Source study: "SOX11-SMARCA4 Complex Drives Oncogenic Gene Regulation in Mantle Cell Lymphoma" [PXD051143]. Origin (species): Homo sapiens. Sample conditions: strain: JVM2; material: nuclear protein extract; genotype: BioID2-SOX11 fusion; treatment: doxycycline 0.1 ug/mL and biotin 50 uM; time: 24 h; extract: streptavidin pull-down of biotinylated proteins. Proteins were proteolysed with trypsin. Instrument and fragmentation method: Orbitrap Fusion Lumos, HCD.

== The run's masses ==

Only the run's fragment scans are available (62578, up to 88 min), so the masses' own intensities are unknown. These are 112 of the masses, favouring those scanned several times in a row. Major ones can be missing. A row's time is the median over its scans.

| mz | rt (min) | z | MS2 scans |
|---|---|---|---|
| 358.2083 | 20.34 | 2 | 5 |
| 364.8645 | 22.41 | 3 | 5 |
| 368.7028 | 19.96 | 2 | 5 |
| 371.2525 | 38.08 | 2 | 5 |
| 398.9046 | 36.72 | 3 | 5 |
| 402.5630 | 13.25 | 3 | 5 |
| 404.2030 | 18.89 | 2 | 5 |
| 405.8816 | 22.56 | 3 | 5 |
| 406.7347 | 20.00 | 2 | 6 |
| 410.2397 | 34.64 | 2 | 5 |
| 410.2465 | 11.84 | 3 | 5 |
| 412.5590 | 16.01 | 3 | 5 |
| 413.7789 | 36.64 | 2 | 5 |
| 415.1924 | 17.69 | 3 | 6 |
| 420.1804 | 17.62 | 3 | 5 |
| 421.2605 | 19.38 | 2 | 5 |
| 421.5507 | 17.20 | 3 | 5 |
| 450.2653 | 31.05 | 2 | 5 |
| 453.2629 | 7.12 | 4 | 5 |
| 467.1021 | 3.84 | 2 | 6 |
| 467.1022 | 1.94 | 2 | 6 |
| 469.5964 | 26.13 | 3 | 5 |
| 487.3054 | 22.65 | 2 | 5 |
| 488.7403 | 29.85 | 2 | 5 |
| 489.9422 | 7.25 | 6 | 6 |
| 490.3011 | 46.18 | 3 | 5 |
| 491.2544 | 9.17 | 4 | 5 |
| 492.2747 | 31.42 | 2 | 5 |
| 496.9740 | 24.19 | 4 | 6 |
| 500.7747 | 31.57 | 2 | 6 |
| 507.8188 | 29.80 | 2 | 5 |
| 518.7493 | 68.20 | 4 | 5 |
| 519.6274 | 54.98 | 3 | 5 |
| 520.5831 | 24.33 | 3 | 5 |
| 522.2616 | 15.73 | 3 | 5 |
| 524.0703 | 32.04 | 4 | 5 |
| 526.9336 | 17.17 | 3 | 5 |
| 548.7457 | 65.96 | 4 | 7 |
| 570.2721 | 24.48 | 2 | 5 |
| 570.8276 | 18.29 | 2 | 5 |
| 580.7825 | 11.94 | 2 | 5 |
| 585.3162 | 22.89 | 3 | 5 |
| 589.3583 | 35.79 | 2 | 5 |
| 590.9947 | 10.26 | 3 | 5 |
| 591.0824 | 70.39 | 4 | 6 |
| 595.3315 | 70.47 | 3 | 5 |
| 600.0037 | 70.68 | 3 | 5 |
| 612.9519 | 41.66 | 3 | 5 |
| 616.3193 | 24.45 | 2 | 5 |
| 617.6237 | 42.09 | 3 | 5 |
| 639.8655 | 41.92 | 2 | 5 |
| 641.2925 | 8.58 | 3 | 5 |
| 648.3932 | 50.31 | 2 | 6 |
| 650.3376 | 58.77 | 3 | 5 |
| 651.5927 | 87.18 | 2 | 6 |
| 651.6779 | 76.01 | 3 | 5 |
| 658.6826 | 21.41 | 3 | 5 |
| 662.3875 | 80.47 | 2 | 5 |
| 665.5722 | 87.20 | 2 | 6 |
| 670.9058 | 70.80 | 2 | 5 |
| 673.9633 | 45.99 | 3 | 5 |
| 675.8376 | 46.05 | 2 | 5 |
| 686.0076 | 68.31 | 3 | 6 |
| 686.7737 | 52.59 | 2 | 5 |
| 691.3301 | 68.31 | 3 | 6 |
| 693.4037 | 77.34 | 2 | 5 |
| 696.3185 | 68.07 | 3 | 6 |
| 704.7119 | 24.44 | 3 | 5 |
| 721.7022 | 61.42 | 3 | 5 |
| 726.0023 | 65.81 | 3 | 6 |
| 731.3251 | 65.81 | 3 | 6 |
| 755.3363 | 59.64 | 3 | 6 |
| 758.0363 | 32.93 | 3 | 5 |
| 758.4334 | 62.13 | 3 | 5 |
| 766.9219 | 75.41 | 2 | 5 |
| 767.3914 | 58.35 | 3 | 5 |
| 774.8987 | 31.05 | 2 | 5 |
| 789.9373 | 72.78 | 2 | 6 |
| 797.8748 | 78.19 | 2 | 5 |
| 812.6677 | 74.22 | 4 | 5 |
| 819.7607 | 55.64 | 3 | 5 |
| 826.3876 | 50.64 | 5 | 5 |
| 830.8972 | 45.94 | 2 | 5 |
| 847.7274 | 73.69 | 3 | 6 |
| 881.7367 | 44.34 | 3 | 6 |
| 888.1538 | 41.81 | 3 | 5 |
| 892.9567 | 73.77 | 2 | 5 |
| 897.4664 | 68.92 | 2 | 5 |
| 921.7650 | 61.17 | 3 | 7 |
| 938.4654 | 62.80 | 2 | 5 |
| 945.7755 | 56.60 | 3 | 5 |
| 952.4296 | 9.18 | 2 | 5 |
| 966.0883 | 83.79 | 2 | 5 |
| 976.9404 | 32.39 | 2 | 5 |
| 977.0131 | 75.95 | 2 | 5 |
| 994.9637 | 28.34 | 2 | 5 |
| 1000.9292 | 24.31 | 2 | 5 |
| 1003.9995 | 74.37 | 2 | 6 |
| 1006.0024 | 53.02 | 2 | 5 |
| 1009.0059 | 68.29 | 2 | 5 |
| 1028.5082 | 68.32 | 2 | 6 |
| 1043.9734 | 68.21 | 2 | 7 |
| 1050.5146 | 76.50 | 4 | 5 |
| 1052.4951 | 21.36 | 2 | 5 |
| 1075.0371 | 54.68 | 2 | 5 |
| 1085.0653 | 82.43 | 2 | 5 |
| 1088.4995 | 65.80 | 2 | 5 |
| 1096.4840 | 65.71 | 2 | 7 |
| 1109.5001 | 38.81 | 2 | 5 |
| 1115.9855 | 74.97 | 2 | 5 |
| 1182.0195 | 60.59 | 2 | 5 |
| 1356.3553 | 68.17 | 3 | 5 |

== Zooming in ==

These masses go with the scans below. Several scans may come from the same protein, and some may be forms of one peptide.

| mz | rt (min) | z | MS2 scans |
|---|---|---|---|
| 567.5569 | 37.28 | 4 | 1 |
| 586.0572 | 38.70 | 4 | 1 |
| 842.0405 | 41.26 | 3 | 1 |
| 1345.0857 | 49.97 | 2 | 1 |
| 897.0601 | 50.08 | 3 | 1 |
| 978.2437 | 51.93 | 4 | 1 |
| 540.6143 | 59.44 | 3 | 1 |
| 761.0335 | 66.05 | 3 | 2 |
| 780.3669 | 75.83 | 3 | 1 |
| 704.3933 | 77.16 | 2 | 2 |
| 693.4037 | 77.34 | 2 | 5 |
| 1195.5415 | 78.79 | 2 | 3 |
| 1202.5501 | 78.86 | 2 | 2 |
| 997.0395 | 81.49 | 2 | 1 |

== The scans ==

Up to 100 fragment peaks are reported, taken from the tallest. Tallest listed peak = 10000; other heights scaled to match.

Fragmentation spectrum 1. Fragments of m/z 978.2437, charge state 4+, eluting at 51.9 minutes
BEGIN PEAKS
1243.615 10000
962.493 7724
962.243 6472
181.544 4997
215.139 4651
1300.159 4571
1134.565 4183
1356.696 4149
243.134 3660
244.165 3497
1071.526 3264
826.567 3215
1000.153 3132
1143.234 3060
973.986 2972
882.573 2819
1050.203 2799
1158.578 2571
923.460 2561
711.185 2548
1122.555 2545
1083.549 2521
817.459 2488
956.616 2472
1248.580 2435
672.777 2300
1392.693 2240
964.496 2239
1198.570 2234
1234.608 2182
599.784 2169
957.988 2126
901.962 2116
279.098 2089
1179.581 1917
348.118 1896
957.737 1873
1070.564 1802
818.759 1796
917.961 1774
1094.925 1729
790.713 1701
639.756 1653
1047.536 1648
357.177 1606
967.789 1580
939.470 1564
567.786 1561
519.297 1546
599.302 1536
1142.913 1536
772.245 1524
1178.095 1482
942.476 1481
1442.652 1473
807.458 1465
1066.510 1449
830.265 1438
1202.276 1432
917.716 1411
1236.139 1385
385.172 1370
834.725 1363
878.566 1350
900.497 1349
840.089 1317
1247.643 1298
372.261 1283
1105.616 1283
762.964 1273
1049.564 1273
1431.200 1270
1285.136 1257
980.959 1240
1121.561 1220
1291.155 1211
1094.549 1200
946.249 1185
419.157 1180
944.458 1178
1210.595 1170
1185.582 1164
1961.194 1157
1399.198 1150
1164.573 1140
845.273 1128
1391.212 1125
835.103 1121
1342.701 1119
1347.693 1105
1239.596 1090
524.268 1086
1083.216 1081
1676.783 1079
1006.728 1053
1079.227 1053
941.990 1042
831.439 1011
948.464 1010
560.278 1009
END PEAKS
Candidates: {"EIIQDVTLHDLDVANARPQGGQDILSMM[+31.9898]GQLM[+15.9949]KPK": "20%", "EIIQDVTLHDLDVANARPQGGQDILSM[+31.9898]MGQLM[+15.9949]KPK": "20%"}
The doubt is over which residue is modified.
From: RuvB-like 1 (RUVBL1, Q9Y265), if the peptide is right
Ion assignments, taking the likeliest candidate:
ion	m/z
a2	215.14
b2	243.13
y2	244.17
int. IQD	357.18
y3	372.26
y4	519.30
y10-CH4SO++	567.79
b5	599.30
y10++	599.78
y7	817.46
y23+++	840.09
y33++++	917.72
y33++++ isotope	917.96
precursor-CH4SO++++	962.24
precursor-CH4SO++++ isotope	962.49
precursor-NH3++++	973.99
y27+++	1000.15
y9-CH4SO	1047.54
b9	1049.56
y29+++	1071.53
y10-CH4SO	1134.57
y32+++	1185.58
y10	1198.57
b23-H2O++	1234.61
b23++	1243.62
y11-CH4SO	1247.64
b24-H2O++	1291.16
b24++	1300.16
b25-H2O++	1347.69
b25++	1356.70
b26-H2O++	1391.21
b12	1392.69
y26-CH4SO++	1399.20
y26++	1431.20

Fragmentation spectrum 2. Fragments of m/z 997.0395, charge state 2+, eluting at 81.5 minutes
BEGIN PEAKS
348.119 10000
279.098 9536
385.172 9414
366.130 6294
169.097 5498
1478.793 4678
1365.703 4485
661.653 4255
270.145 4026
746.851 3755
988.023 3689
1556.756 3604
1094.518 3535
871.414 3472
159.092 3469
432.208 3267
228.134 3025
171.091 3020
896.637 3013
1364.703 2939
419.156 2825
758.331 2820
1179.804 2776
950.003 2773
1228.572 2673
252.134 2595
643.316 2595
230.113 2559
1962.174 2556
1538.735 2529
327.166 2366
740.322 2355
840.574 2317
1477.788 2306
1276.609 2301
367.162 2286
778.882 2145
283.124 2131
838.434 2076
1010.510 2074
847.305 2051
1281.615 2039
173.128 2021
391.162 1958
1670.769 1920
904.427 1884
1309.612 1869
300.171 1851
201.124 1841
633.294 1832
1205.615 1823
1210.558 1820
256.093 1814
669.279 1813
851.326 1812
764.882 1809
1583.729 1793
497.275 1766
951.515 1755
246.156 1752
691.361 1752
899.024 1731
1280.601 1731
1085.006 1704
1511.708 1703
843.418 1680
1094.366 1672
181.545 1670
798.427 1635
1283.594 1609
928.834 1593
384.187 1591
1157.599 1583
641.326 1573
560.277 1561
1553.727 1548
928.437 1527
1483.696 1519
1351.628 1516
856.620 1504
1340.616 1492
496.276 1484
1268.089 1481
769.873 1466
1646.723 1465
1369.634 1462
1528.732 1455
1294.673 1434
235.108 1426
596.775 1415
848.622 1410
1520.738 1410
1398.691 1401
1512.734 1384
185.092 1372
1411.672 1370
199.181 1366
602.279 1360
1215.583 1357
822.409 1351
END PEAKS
Candidates: not identified
Some peaks fit a peptide that may have been co-isolated: QATTIIADNIIFLSDQTK [z=2] - y6 691.36, y7 838.43, y8 951.52, y12 1364.70, y13 1477.79

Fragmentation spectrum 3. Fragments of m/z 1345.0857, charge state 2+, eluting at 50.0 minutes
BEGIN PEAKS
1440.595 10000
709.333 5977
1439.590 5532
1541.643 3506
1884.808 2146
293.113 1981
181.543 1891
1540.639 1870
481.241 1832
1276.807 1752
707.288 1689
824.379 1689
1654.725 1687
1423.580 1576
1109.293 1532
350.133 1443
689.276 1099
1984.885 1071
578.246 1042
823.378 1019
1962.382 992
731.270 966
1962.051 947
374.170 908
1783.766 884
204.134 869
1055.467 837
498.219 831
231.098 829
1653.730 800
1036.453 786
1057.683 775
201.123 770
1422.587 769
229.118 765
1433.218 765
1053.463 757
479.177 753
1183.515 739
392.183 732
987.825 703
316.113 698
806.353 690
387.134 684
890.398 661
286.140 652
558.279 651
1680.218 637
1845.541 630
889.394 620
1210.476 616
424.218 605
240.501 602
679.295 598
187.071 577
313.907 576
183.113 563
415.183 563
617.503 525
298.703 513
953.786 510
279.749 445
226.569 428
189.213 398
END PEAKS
Candidates: {"EVYEGEVTELTPC[+57.0215]ETENPMGGYGK": "99%"}
From: RuvB-like 1 (RUVBL1, Q9Y265)
Ion assignments:
ion	m/z
a2	201.12
y2	204.13
b2	229.12
int. GEV	286.14
int. EGE	316.11
int. YEG	350.13
b3-H2O	374.17
int. PC[+57.0215]E	387.13
b3	392.18
int. EGEV	415.18
y4	424.22
int. YEGE	479.18
y5	481.24
b5	578.25
a6	679.30
b6-H2O	689.28
b6	707.29
y7	709.33
int. PC[+57.0215]ETEN	731.27
b7	806.35
y8	823.38
b8-H2O	889.39
b8-H2O isotope	890.40
b9	1036.45
y10	1053.46
y13	1439.59
y14	1540.64
y15	1653.73

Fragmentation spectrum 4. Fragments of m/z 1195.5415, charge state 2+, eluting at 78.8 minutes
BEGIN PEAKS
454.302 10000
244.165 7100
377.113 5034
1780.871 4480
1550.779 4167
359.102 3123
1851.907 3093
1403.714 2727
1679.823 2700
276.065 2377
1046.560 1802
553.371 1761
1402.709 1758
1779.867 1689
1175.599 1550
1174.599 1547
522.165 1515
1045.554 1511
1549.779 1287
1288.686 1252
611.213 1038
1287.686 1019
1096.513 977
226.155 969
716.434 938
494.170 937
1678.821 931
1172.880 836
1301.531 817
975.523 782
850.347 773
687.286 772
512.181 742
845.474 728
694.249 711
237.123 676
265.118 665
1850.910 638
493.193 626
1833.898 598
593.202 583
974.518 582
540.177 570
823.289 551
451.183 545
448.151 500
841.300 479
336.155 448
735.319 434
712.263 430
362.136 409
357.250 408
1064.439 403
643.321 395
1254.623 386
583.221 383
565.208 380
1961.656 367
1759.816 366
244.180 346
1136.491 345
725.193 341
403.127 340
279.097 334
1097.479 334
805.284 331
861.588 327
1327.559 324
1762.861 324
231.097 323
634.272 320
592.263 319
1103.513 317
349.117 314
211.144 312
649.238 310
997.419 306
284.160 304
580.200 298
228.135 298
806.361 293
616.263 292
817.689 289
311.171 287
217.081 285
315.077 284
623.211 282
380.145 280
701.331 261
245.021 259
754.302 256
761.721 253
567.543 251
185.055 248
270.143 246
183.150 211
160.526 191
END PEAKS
Candidates: {"C[+57.0215]DTYATEFDLEAEEYVPLPK": "99%"}
From: RuvB-like 1 (RUVBL1, Q9Y265)
Ion assignments:
ion	m/z
int. PL-CO	183.15
int. PL	211.14
int. DT	217.08
y2-H2O	226.16
int. TE	231.10
int. TY-CO	237.12
y2	244.17
int. TY	265.12
b2	276.07
int. TYA	336.16
a3	349.12
y3	357.25
b3-H2O	359.10
int. DTY-H2O	362.14
b3	377.11
int. DTY	380.15
int. DTYA	451.18
y4	454.30
int. TEFD	493.19
a4	512.18
b4-H2O	522.17
b4	540.18
y5	553.37
a5	583.22
b5-H2O	593.20
b5	611.21
b6-H2O	694.25
b6	712.26
y6	716.43
b7-H2O	823.29
b7	841.30
y7	845.47
y8	974.52
y9	1045.55
y9 isotope	1046.56
y10	1174.60
y10 isotope	1175.60
y11	1287.69
y11 isotope	1288.69
y12	1402.71
y12 isotope	1403.71
y13	1549.78
y14	1678.82
y15	1779.87
y16	1850.91

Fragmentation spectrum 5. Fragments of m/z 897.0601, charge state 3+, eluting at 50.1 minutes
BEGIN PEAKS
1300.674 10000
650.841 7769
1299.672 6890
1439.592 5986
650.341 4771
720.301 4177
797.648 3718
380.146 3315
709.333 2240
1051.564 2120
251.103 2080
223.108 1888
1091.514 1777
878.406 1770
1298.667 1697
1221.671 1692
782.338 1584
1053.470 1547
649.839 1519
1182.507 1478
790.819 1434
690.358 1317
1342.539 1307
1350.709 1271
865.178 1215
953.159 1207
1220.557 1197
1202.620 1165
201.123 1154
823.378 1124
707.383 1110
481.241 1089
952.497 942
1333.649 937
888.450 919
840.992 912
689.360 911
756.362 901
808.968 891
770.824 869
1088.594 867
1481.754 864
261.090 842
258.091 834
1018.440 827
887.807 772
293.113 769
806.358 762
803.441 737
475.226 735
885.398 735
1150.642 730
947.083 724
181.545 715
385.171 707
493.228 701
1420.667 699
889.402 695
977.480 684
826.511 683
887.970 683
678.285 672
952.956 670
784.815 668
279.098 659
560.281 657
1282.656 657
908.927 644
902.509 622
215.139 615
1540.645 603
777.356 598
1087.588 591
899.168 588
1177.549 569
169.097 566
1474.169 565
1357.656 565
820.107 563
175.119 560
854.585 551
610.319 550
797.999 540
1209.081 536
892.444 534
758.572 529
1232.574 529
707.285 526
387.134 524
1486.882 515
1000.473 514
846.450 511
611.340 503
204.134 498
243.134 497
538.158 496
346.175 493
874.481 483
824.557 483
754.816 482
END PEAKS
The same neutral mass as scan 3, in a different charge state and at about the same time. The peaks in common include that scan's b7, y2, y5, y7, y8, y10, y13 and y14.
Candidates: {"EVYEGEVTELTPC[+57.0215]ETENPMGGYGK": "90%"}
From: RuvB-like 1 (RUVBL1, Q9Y265)
Ion assignments:
ion	m/z
a2	201.12
y2	204.13
y5	481.24
b6	707.29
y7	709.33
y13++	720.30
y14++	770.82
b7	806.36
y8	823.38
b8-H2O	889.40
b9-H2O	1018.44
y10	1053.47
y11	1182.51
b11-H2O	1232.57
y12	1342.54
y13	1439.59
y14	1540.65
Likely co-fragmented peptide: MELSLENVTVEGNAC[+57.0215]K [z=2] - b2 261.09, y6 678.29, y7 777.36, y8 878.41, y10 1091.51, y11 1220.56, y12 1333.65, y13 1420.67

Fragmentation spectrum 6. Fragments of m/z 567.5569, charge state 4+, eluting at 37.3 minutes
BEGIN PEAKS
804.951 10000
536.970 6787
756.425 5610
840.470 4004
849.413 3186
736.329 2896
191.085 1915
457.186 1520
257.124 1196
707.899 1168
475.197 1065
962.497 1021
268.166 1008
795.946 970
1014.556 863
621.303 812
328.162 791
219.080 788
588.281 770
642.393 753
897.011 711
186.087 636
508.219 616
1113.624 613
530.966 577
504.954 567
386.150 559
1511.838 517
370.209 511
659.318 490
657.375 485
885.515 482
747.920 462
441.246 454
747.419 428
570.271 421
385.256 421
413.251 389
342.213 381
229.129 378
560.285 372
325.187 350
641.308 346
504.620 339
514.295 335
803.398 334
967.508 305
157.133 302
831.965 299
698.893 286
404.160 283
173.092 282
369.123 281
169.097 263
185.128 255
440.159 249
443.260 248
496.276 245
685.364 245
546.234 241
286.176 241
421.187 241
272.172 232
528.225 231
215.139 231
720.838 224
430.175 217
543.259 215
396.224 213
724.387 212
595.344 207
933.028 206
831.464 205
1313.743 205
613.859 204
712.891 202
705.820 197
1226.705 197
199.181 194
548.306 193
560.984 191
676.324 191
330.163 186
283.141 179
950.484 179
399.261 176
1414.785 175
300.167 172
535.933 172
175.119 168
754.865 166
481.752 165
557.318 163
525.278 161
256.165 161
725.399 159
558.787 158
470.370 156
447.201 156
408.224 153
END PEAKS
Candidates: {"SMGGAAIAPPTSLVEKDKELPR": "99%"}
From: Splicing factor 45 (RBM17, Q96I25)
Ion assignments:
ion	m/z
int. AI-CO	157.13
int. AP	169.10
y1	175.12
int. AI	185.13
int. GGA	186.09
a2	191.09
b2	219.08
int. AAI	256.17
int. GGAA	257.12
y2	272.17
y6-H2O++	370.21
y3	385.26
b5-H2O	386.15
b5	404.16
y7++	443.26
a6	447.20
b6-H2O	457.19
b6	475.20
int. PPTSL	496.28
y13+++	504.62
y13+++ isotope	504.95
y4	514.30
y14+++	536.97
y9-H2O++	548.31
y9++	557.32
a7	560.29
b7-H2O	570.27
b7	588.28
int. PPTSLV	595.34
y10++	613.86
b8-H2O	641.31
y5	642.39
y11++	657.38
b8	659.32
y12-H2O++	698.89
y12++	707.90
y13-H2O++	747.42
y13-H2O++ isotope	747.92
y13++	756.43
y14-H2O++	795.95
y14++	804.95
y15-H2O++	831.46
y15-H2O++ isotope	831.97
y15++	840.47
y7	885.52
y16++	897.01
y8	1014.56
y9	1113.62
y10	1226.71
y11	1313.74
y12	1414.79
y13	1511.84
Likely co-fragmented peptide: ATILDLSC[+57.0215]NK [z=2] - b2 173.09, b3 286.18, b4 399.26, y3 421.19, y4 508.22, y5 621.30, y6 736.33, y7 849.41, y8 962.50

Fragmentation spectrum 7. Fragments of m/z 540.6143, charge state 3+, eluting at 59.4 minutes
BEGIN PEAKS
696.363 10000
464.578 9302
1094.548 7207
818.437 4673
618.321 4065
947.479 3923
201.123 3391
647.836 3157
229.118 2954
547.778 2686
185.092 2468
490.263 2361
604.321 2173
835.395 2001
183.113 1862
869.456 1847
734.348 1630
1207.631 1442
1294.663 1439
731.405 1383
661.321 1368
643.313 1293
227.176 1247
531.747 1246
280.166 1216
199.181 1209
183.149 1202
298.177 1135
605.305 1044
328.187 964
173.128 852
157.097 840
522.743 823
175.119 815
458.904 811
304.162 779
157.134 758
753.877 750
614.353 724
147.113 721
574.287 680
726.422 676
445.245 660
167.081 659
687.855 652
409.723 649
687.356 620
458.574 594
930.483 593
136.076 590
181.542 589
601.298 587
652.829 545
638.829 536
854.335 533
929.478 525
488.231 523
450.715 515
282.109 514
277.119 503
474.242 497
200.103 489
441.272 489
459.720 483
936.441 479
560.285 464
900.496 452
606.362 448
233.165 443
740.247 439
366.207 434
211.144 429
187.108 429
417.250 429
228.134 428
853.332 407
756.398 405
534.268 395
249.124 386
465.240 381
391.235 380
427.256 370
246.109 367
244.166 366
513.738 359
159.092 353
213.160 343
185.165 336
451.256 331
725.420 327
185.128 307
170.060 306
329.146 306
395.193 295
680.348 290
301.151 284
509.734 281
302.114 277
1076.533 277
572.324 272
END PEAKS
Candidates: {"LDPSIFESLQK[+58.0055]ER": "75%"}
From: RuvB-like 1 (RUVBL1, Q9Y265), if the peptide is right
Ion assignments:
ion	m/z
int. PS-CO	157.10
int. PS-H2O	167.08
y1	175.12
int. PS	185.09
a2	201.12
b2	229.12
int. FE-CO	249.12
int. FE	277.12
a3	298.18
y4-NH3++	301.15
y2	304.16
y5++	366.21
b4-H2O	395.19
y6++	409.72
int. PSIF	445.25
y11+++	464.58
y7-H2O++	465.24
y7++	474.24
y3	490.26
y8++	547.78
int. PSIFE	574.29
y4-NH3	601.30
y9++	604.32
y4	618.32
y10-H2O++	638.83
y10++	647.84
int. PSIFES	661.32
y11-H2O++	687.36
y11-NH3++	687.86
y11++	696.36
y5	731.41
y12++	753.88
y6	818.44
y7-H2O	929.48
y7-H2O isotope	930.48
y7	947.48
y8-H2O	1076.53
y8	1094.55
y9	1207.63
y10	1294.66

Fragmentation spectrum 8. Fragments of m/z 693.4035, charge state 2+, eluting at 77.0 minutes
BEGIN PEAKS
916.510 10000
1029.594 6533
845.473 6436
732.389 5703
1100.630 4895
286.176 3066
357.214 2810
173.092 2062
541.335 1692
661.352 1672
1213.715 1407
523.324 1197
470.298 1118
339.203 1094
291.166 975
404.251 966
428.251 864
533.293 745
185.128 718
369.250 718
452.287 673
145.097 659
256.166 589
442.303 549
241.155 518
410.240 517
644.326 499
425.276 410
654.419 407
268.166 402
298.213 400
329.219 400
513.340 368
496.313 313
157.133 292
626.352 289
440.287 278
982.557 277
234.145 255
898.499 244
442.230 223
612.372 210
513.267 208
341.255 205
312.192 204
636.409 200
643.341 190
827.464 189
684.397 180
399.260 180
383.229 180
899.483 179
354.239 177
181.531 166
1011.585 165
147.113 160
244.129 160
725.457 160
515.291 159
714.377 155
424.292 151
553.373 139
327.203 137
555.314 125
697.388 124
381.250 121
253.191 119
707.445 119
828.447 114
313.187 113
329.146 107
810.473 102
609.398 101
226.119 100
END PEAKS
Candidates: {"TALALAIAQELGSK": "99%"}
From: RuvB-like 1 (RUVBL1, Q9Y265)
Ion assignments:
ion	m/z
a2	145.10
y1	147.11
int. AL-CO	157.13
b2	173.09
int. AL	185.13
y2	234.15
int. ALA	256.17
b3-H2O	268.17
b3	286.18
y3	291.17
int. LAL	298.21
int. IAQ	313.19
int. AQE	329.15
a4	329.22
b4-H2O	339.20
b4	357.21
int. ALAL	369.25
y4	404.25
int. IAQE	442.23
a5	442.30
b5-H2O	452.29
b5	470.30
a6	513.34
b6-H2O	523.32
y5	533.29
b6	541.34
b7-H2O	636.41
y6-H2O	643.34
y6-NH3	644.33
b7	654.42
y6	661.35
precursor-H2O++	684.40
b8-H2O	707.45
y7-H2O	714.38
b8	725.46
y7	732.39
y8-H2O	827.46
y8-NH3	828.45
y8	845.47
y9-H2O	898.50
y9-NH3	899.48
y9	916.51
b10	982.56
y10-H2O	1011.59
y10	1029.59
y11	1100.63
y12	1213.72

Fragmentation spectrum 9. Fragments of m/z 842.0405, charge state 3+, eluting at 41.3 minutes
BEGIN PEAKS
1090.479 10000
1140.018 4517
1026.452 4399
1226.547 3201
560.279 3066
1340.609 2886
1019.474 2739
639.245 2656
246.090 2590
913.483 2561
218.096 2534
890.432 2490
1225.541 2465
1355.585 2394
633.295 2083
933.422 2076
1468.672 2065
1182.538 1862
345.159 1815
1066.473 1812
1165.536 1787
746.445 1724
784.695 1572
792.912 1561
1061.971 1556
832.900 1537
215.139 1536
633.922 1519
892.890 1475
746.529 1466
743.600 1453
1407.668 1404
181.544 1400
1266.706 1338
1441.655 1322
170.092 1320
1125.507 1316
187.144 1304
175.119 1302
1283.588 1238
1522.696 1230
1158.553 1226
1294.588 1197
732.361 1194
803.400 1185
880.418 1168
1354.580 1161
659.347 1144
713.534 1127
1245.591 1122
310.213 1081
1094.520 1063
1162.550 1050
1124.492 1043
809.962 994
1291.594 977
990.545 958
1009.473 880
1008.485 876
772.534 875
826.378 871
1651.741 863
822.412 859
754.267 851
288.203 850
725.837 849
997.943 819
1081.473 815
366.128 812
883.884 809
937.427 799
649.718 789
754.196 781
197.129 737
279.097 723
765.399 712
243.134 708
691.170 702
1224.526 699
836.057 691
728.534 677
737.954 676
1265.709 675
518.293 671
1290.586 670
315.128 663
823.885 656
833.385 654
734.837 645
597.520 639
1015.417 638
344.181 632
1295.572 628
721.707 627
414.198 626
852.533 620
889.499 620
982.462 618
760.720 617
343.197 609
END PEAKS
Candidates: {"NMVGAGEVDEDLEVETK[+14.0157]EEC[+57.0215]EK": "40%", "NMVGAGEVDEDLEVETKEE[+14.0157]C[+57.0215]EK": "15%", "NMVGAGEVDEDLEVETKEEC[+57.0215]E[+14.0157]K": "15%", "NMVGAGEVDEDLEVETKE[+14.0157]EC[+57.0215]EK": "15%"}
The doubt is over which residue is modified.
From: Splicing factor 45 (RBM17, Q96I25)
Ion assignments, taking the likeliest candidate:
ion	m/z
a2	218.10
b2	246.09
int. GAGE	315.13
b3	345.16
y13++	826.38
y14++	883.88
y15++	933.42
y7	937.43
y16++	997.94
y17++	1026.45
y18++	1061.97
y8	1066.47
y19-H2O++	1081.47
y19++	1090.48
y20++	1140.02
y9	1165.54
y10	1294.59
y11	1407.67
y12	1522.70
y13	1651.74

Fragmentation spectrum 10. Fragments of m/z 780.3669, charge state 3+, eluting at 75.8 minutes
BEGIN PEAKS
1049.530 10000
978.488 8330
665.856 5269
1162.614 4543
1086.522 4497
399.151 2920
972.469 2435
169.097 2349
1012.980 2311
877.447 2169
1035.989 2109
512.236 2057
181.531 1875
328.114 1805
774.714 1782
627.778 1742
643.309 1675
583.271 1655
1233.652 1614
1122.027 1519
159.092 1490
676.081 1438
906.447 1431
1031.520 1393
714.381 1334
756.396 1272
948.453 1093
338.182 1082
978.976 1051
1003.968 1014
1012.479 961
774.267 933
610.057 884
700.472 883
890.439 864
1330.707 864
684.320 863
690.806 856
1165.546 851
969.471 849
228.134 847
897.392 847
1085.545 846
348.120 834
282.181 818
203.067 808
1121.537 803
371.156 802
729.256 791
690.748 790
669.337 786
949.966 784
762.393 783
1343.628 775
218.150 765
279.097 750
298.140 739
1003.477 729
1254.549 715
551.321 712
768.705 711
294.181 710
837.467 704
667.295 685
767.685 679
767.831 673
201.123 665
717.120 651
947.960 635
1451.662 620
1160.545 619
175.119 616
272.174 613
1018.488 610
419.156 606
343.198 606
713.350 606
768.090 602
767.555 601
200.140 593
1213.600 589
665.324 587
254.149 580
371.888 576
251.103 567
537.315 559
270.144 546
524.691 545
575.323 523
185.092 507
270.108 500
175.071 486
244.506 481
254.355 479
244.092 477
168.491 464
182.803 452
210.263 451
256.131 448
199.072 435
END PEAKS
Candidates: {"DSIEK[+58.0055]EHVEEISELFYDAK": "70%"}
From: RuvB-like 1 (RUVBL1, Q9Y265), if the peptide is right
Ion assignments:
ion	m/z
a2	175.07
y2-H2O	200.14
y2-NH3	201.12
b2	203.07
y2	218.15
b3-H2O	298.14
b10++	627.78
y5	643.31
b11++	684.32
y12-NH3++	713.35
y6	756.40
b7	897.39
y15++	947.96
y15++ isotope	948.45
y8	972.47
y16-H2O++	1003.48
b16++	1003.97
y16++	1012.48
y9	1085.55
b10	1254.55
y11	1343.63

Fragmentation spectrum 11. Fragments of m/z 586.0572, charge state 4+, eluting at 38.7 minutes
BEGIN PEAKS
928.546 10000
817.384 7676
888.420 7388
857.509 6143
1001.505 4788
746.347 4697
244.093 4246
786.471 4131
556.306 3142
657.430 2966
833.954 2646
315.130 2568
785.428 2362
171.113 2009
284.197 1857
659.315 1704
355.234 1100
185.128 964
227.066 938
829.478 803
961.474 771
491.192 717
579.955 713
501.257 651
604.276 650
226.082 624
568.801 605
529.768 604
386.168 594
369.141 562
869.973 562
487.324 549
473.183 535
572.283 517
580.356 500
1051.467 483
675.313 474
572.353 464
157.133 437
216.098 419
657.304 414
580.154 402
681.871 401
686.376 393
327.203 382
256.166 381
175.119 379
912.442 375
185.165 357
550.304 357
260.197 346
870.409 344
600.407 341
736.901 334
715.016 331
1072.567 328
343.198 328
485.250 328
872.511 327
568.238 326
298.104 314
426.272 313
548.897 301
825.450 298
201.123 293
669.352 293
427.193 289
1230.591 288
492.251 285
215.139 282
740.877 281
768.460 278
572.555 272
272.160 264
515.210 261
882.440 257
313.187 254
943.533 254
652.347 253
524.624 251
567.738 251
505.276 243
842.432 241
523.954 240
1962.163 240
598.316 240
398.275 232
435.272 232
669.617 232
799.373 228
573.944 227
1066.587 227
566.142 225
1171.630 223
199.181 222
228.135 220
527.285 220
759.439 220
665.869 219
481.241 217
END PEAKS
Candidates: {"SM[+15.9949]GGAAIAPPTSLVEKDK[+58.0055]ELPR": "20%", "SM[+15.9949]GGAAIAPPTSLVEK[+58.0055]DKELPR": "15%"}
The doubt is over which residue is modified.
From: Splicing factor 45 (RBM17, Q96I25), if the peptide is right
Ion assignments, taking the likeliest candidate:
ion	m/z
y1	175.12
b6-CH4SO	427.19
b6-H2O	473.18
b6	491.19
y13+++	523.95
y14+++	556.31
b7	604.28
b8-H2O	657.30
b8	675.31
y11++	686.38
y12++	736.90
y13++	785.43
y14++	833.95
y8	1072.57
y9	1171.63

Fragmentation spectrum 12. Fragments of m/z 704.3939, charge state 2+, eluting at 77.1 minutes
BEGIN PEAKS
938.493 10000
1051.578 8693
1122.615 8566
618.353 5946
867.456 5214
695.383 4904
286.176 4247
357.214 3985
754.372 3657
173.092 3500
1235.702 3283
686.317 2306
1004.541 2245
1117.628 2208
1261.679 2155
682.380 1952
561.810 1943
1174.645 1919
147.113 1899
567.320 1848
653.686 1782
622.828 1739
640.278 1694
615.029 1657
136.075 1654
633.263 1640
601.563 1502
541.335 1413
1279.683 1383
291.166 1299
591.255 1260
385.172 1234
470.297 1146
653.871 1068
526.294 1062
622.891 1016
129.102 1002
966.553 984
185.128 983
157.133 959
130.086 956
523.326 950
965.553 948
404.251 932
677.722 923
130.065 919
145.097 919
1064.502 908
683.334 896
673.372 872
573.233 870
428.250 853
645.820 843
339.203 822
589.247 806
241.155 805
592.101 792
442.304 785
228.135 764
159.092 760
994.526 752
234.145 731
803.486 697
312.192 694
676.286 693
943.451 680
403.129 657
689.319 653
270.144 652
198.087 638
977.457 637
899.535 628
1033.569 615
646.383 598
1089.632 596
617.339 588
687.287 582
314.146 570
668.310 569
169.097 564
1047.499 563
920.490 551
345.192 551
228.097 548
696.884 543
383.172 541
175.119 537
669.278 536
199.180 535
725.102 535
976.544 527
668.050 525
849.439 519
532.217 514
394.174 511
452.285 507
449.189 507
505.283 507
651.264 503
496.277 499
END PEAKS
Compared with scan 8, this peptide measures about 21.98 Da heavier. Shared peaks include that scan's b3, b4, b5, b6, y1, y2, y3 and y4. Shifted by that mass: that scan's b10 to 1004.54, y6 to 683.33, y7 to 754.37, y8 to 867.46, y9 to 938.49.
Candidates: {"TALALAIAQELGSK and a sodium ion in place of a proton (+21.982 Da), position not fixed by the fragments": "90%"}
From: RuvB-like 1 (RUVBL1, Q9Y265)
Ion assignments:
ion	m/z
y1-H2O	129.10
y1-NH3	130.09
a2	145.10
y1	147.11
int. AL-CO	157.13
b2	173.09
int. AL	185.13
y2	234.15
b3	286.18
y3	291.17
b4-H2O	339.20
b4	357.21
y4	404.25
a5	442.30
b5-H2O	452.29
b5	470.30
b6-H2O	523.33
y10++	526.29
b6	541.34
y11++	561.81
y12++	618.35
y13++	653.87
y6	683.33
y7	754.37
y8-H2O	849.44
y8	867.46
y9-H2O	920.49
y9	938.49
a10	976.54
b10	1004.54
y10-H2O	1033.57
y10	1051.58
a11	1089.63
b11	1117.63
y11	1122.62
b12	1174.65
y12	1235.70
b13	1261.68

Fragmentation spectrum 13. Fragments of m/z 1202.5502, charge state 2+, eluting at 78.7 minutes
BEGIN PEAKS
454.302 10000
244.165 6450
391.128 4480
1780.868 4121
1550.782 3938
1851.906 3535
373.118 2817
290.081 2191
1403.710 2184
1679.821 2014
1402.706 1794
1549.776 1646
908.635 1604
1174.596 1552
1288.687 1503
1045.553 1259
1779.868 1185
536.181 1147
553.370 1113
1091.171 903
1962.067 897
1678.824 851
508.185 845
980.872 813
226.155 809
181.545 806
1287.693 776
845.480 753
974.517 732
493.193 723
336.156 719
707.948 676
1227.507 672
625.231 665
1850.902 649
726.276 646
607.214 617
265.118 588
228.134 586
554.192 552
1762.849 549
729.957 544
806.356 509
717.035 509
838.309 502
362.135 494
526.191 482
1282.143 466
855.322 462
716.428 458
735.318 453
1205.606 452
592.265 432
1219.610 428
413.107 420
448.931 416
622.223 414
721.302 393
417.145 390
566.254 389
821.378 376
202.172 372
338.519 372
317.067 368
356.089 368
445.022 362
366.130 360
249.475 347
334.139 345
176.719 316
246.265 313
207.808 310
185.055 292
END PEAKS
Candidates: unidentified

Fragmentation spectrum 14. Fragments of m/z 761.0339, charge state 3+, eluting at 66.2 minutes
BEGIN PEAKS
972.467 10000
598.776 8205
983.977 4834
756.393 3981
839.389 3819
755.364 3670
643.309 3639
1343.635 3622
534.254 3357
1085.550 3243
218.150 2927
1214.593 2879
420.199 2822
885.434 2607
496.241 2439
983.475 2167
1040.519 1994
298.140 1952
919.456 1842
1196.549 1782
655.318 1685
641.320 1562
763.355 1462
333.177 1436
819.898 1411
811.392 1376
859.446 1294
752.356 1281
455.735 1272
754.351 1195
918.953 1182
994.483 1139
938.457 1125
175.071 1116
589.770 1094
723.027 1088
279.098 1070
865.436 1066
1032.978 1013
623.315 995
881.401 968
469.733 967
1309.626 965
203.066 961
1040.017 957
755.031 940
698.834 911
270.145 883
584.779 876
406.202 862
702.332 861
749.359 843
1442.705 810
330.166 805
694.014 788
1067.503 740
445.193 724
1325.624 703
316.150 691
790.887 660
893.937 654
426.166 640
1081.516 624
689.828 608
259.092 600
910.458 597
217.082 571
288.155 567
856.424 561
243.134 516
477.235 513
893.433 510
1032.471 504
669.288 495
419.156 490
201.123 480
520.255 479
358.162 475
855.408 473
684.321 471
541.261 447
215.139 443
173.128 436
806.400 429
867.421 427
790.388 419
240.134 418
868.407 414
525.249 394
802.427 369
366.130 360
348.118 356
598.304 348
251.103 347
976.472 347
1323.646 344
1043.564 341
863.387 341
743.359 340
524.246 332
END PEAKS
Candidates: {"DSIEKEHVEEISELFYDAK": "99%"}
From: RuvB-like 1 (RUVBL1, Q9Y265)
Ion assignments:
ion	m/z
a2	175.07
y2-NH3	201.12
b2	203.07
int. IE-CO	215.14
int. SE	217.08
y2	218.15
int. IE	243.13
int. YD-CO	251.10
int. EE	259.09
int. YD	279.10
a3	288.16
b3-H2O	298.14
b3	316.15
int. SIE	330.17
y3	333.18
int. VEE	358.16
b7++	420.20
int. FYD	426.17
b4	445.19
b8++	469.73
int. SELF	477.24
y4	496.24
int. EKEH	524.25
b9-H2O++	525.25
b9++	534.25
b10-H2O++	589.77
b10++	598.78
y5	643.31
b11++	655.32
b6-H2O	684.32
b12-H2O++	689.83
b12++	698.83
b6	702.33
b13-H2O++	754.35
precursor-H2O+++	755.03
precursor-NH3+++	755.36
y6	756.39
b13++	763.36
y13++	790.39
y13++ isotope	790.89
a7	811.39
b14++	819.90
b7	839.39
y7-H2O	867.42
y7-NH3	868.41
y7	885.43
b15++	893.43
b15++ isotope	893.94
a8	910.46
y15++	918.95
y15++ isotope	919.46
b8	938.46
y8	972.47
y16++	983.48
y16++ isotope	983.98
b17++	1032.47
b17++ isotope	1032.98
y17++	1040.02
y17++ isotope	1040.52
b9	1067.50
y9	1085.55
b10	1196.55
y10	1214.59
b11	1309.63
y11-H2O	1325.62
y11	1343.64
y12	1442.71

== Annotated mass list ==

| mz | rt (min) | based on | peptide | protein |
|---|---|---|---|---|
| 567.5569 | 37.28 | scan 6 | SMGGAAIAPPTSLVEKDKELPR | RBM17 |
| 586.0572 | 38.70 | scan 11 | SM[+15.9949]GGAAIAPPTSLVEKDK[+58.0055]ELPR (only a guess) | RBM17, if the peptide is right |
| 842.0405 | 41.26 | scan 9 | NMVGAGEVDEDLEVETK[+14.0157]EEC[+57.0215]EK (site uncertain) | RBM17 |
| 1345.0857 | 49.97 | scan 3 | EVYEGEVTELTPC[+57.0215]ETENPMGGYGK | RUVBL1 |
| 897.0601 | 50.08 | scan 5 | EVYEGEVTELTPC[+57.0215]ETENPMGGYGK | RUVBL1 |
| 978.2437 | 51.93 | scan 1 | EIIQDVTLHDLDVANARPQGGQDILSMM[+31.9898]GQLM[+15.9949]KPK (only a guess) | RUVBL1, if the peptide is right |
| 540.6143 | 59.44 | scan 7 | LDPSIFESLQK[+58.0055]ER (uncertain) | RUVBL1, if the peptide is right |
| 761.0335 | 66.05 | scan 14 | DSIEKEHVEEISELFYDAK | RUVBL1 |
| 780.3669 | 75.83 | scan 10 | DSIEK[+58.0055]EHVEEISELFYDAK (uncertain) | RUVBL1, if the peptide is right |
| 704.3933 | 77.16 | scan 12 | TALALAIAQELGSK with a sodium ion in place of a proton (+21.982 Da) (unlocalised) | RUVBL1 |
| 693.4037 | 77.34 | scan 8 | TALALAIAQELGSK | RUVBL1 |
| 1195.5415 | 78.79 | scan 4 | C[+57.0215]DTYATEFDLEAEEYVPLPK | RUVBL1 |
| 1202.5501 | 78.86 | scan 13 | unassigned | - |
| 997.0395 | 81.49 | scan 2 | unassigned | - |

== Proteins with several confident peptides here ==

- Scans 3, 4, 5, 8, 12 and 14: 4 peptides of RuvB-like 1 (RUVBL1, Q9Y265). These scans cover residues 77-90, 129-152, 206-225 and 423-441 of its 456 residues. Scans 1, 7 and 10 may belong here too.
- Scans 6 and 9: 2 peptides of Splicing factor 45 (RBM17, Q96I25). These scans cover residues 169-190 and 311-332 of its 401 residues. Scan 11 may belong here too.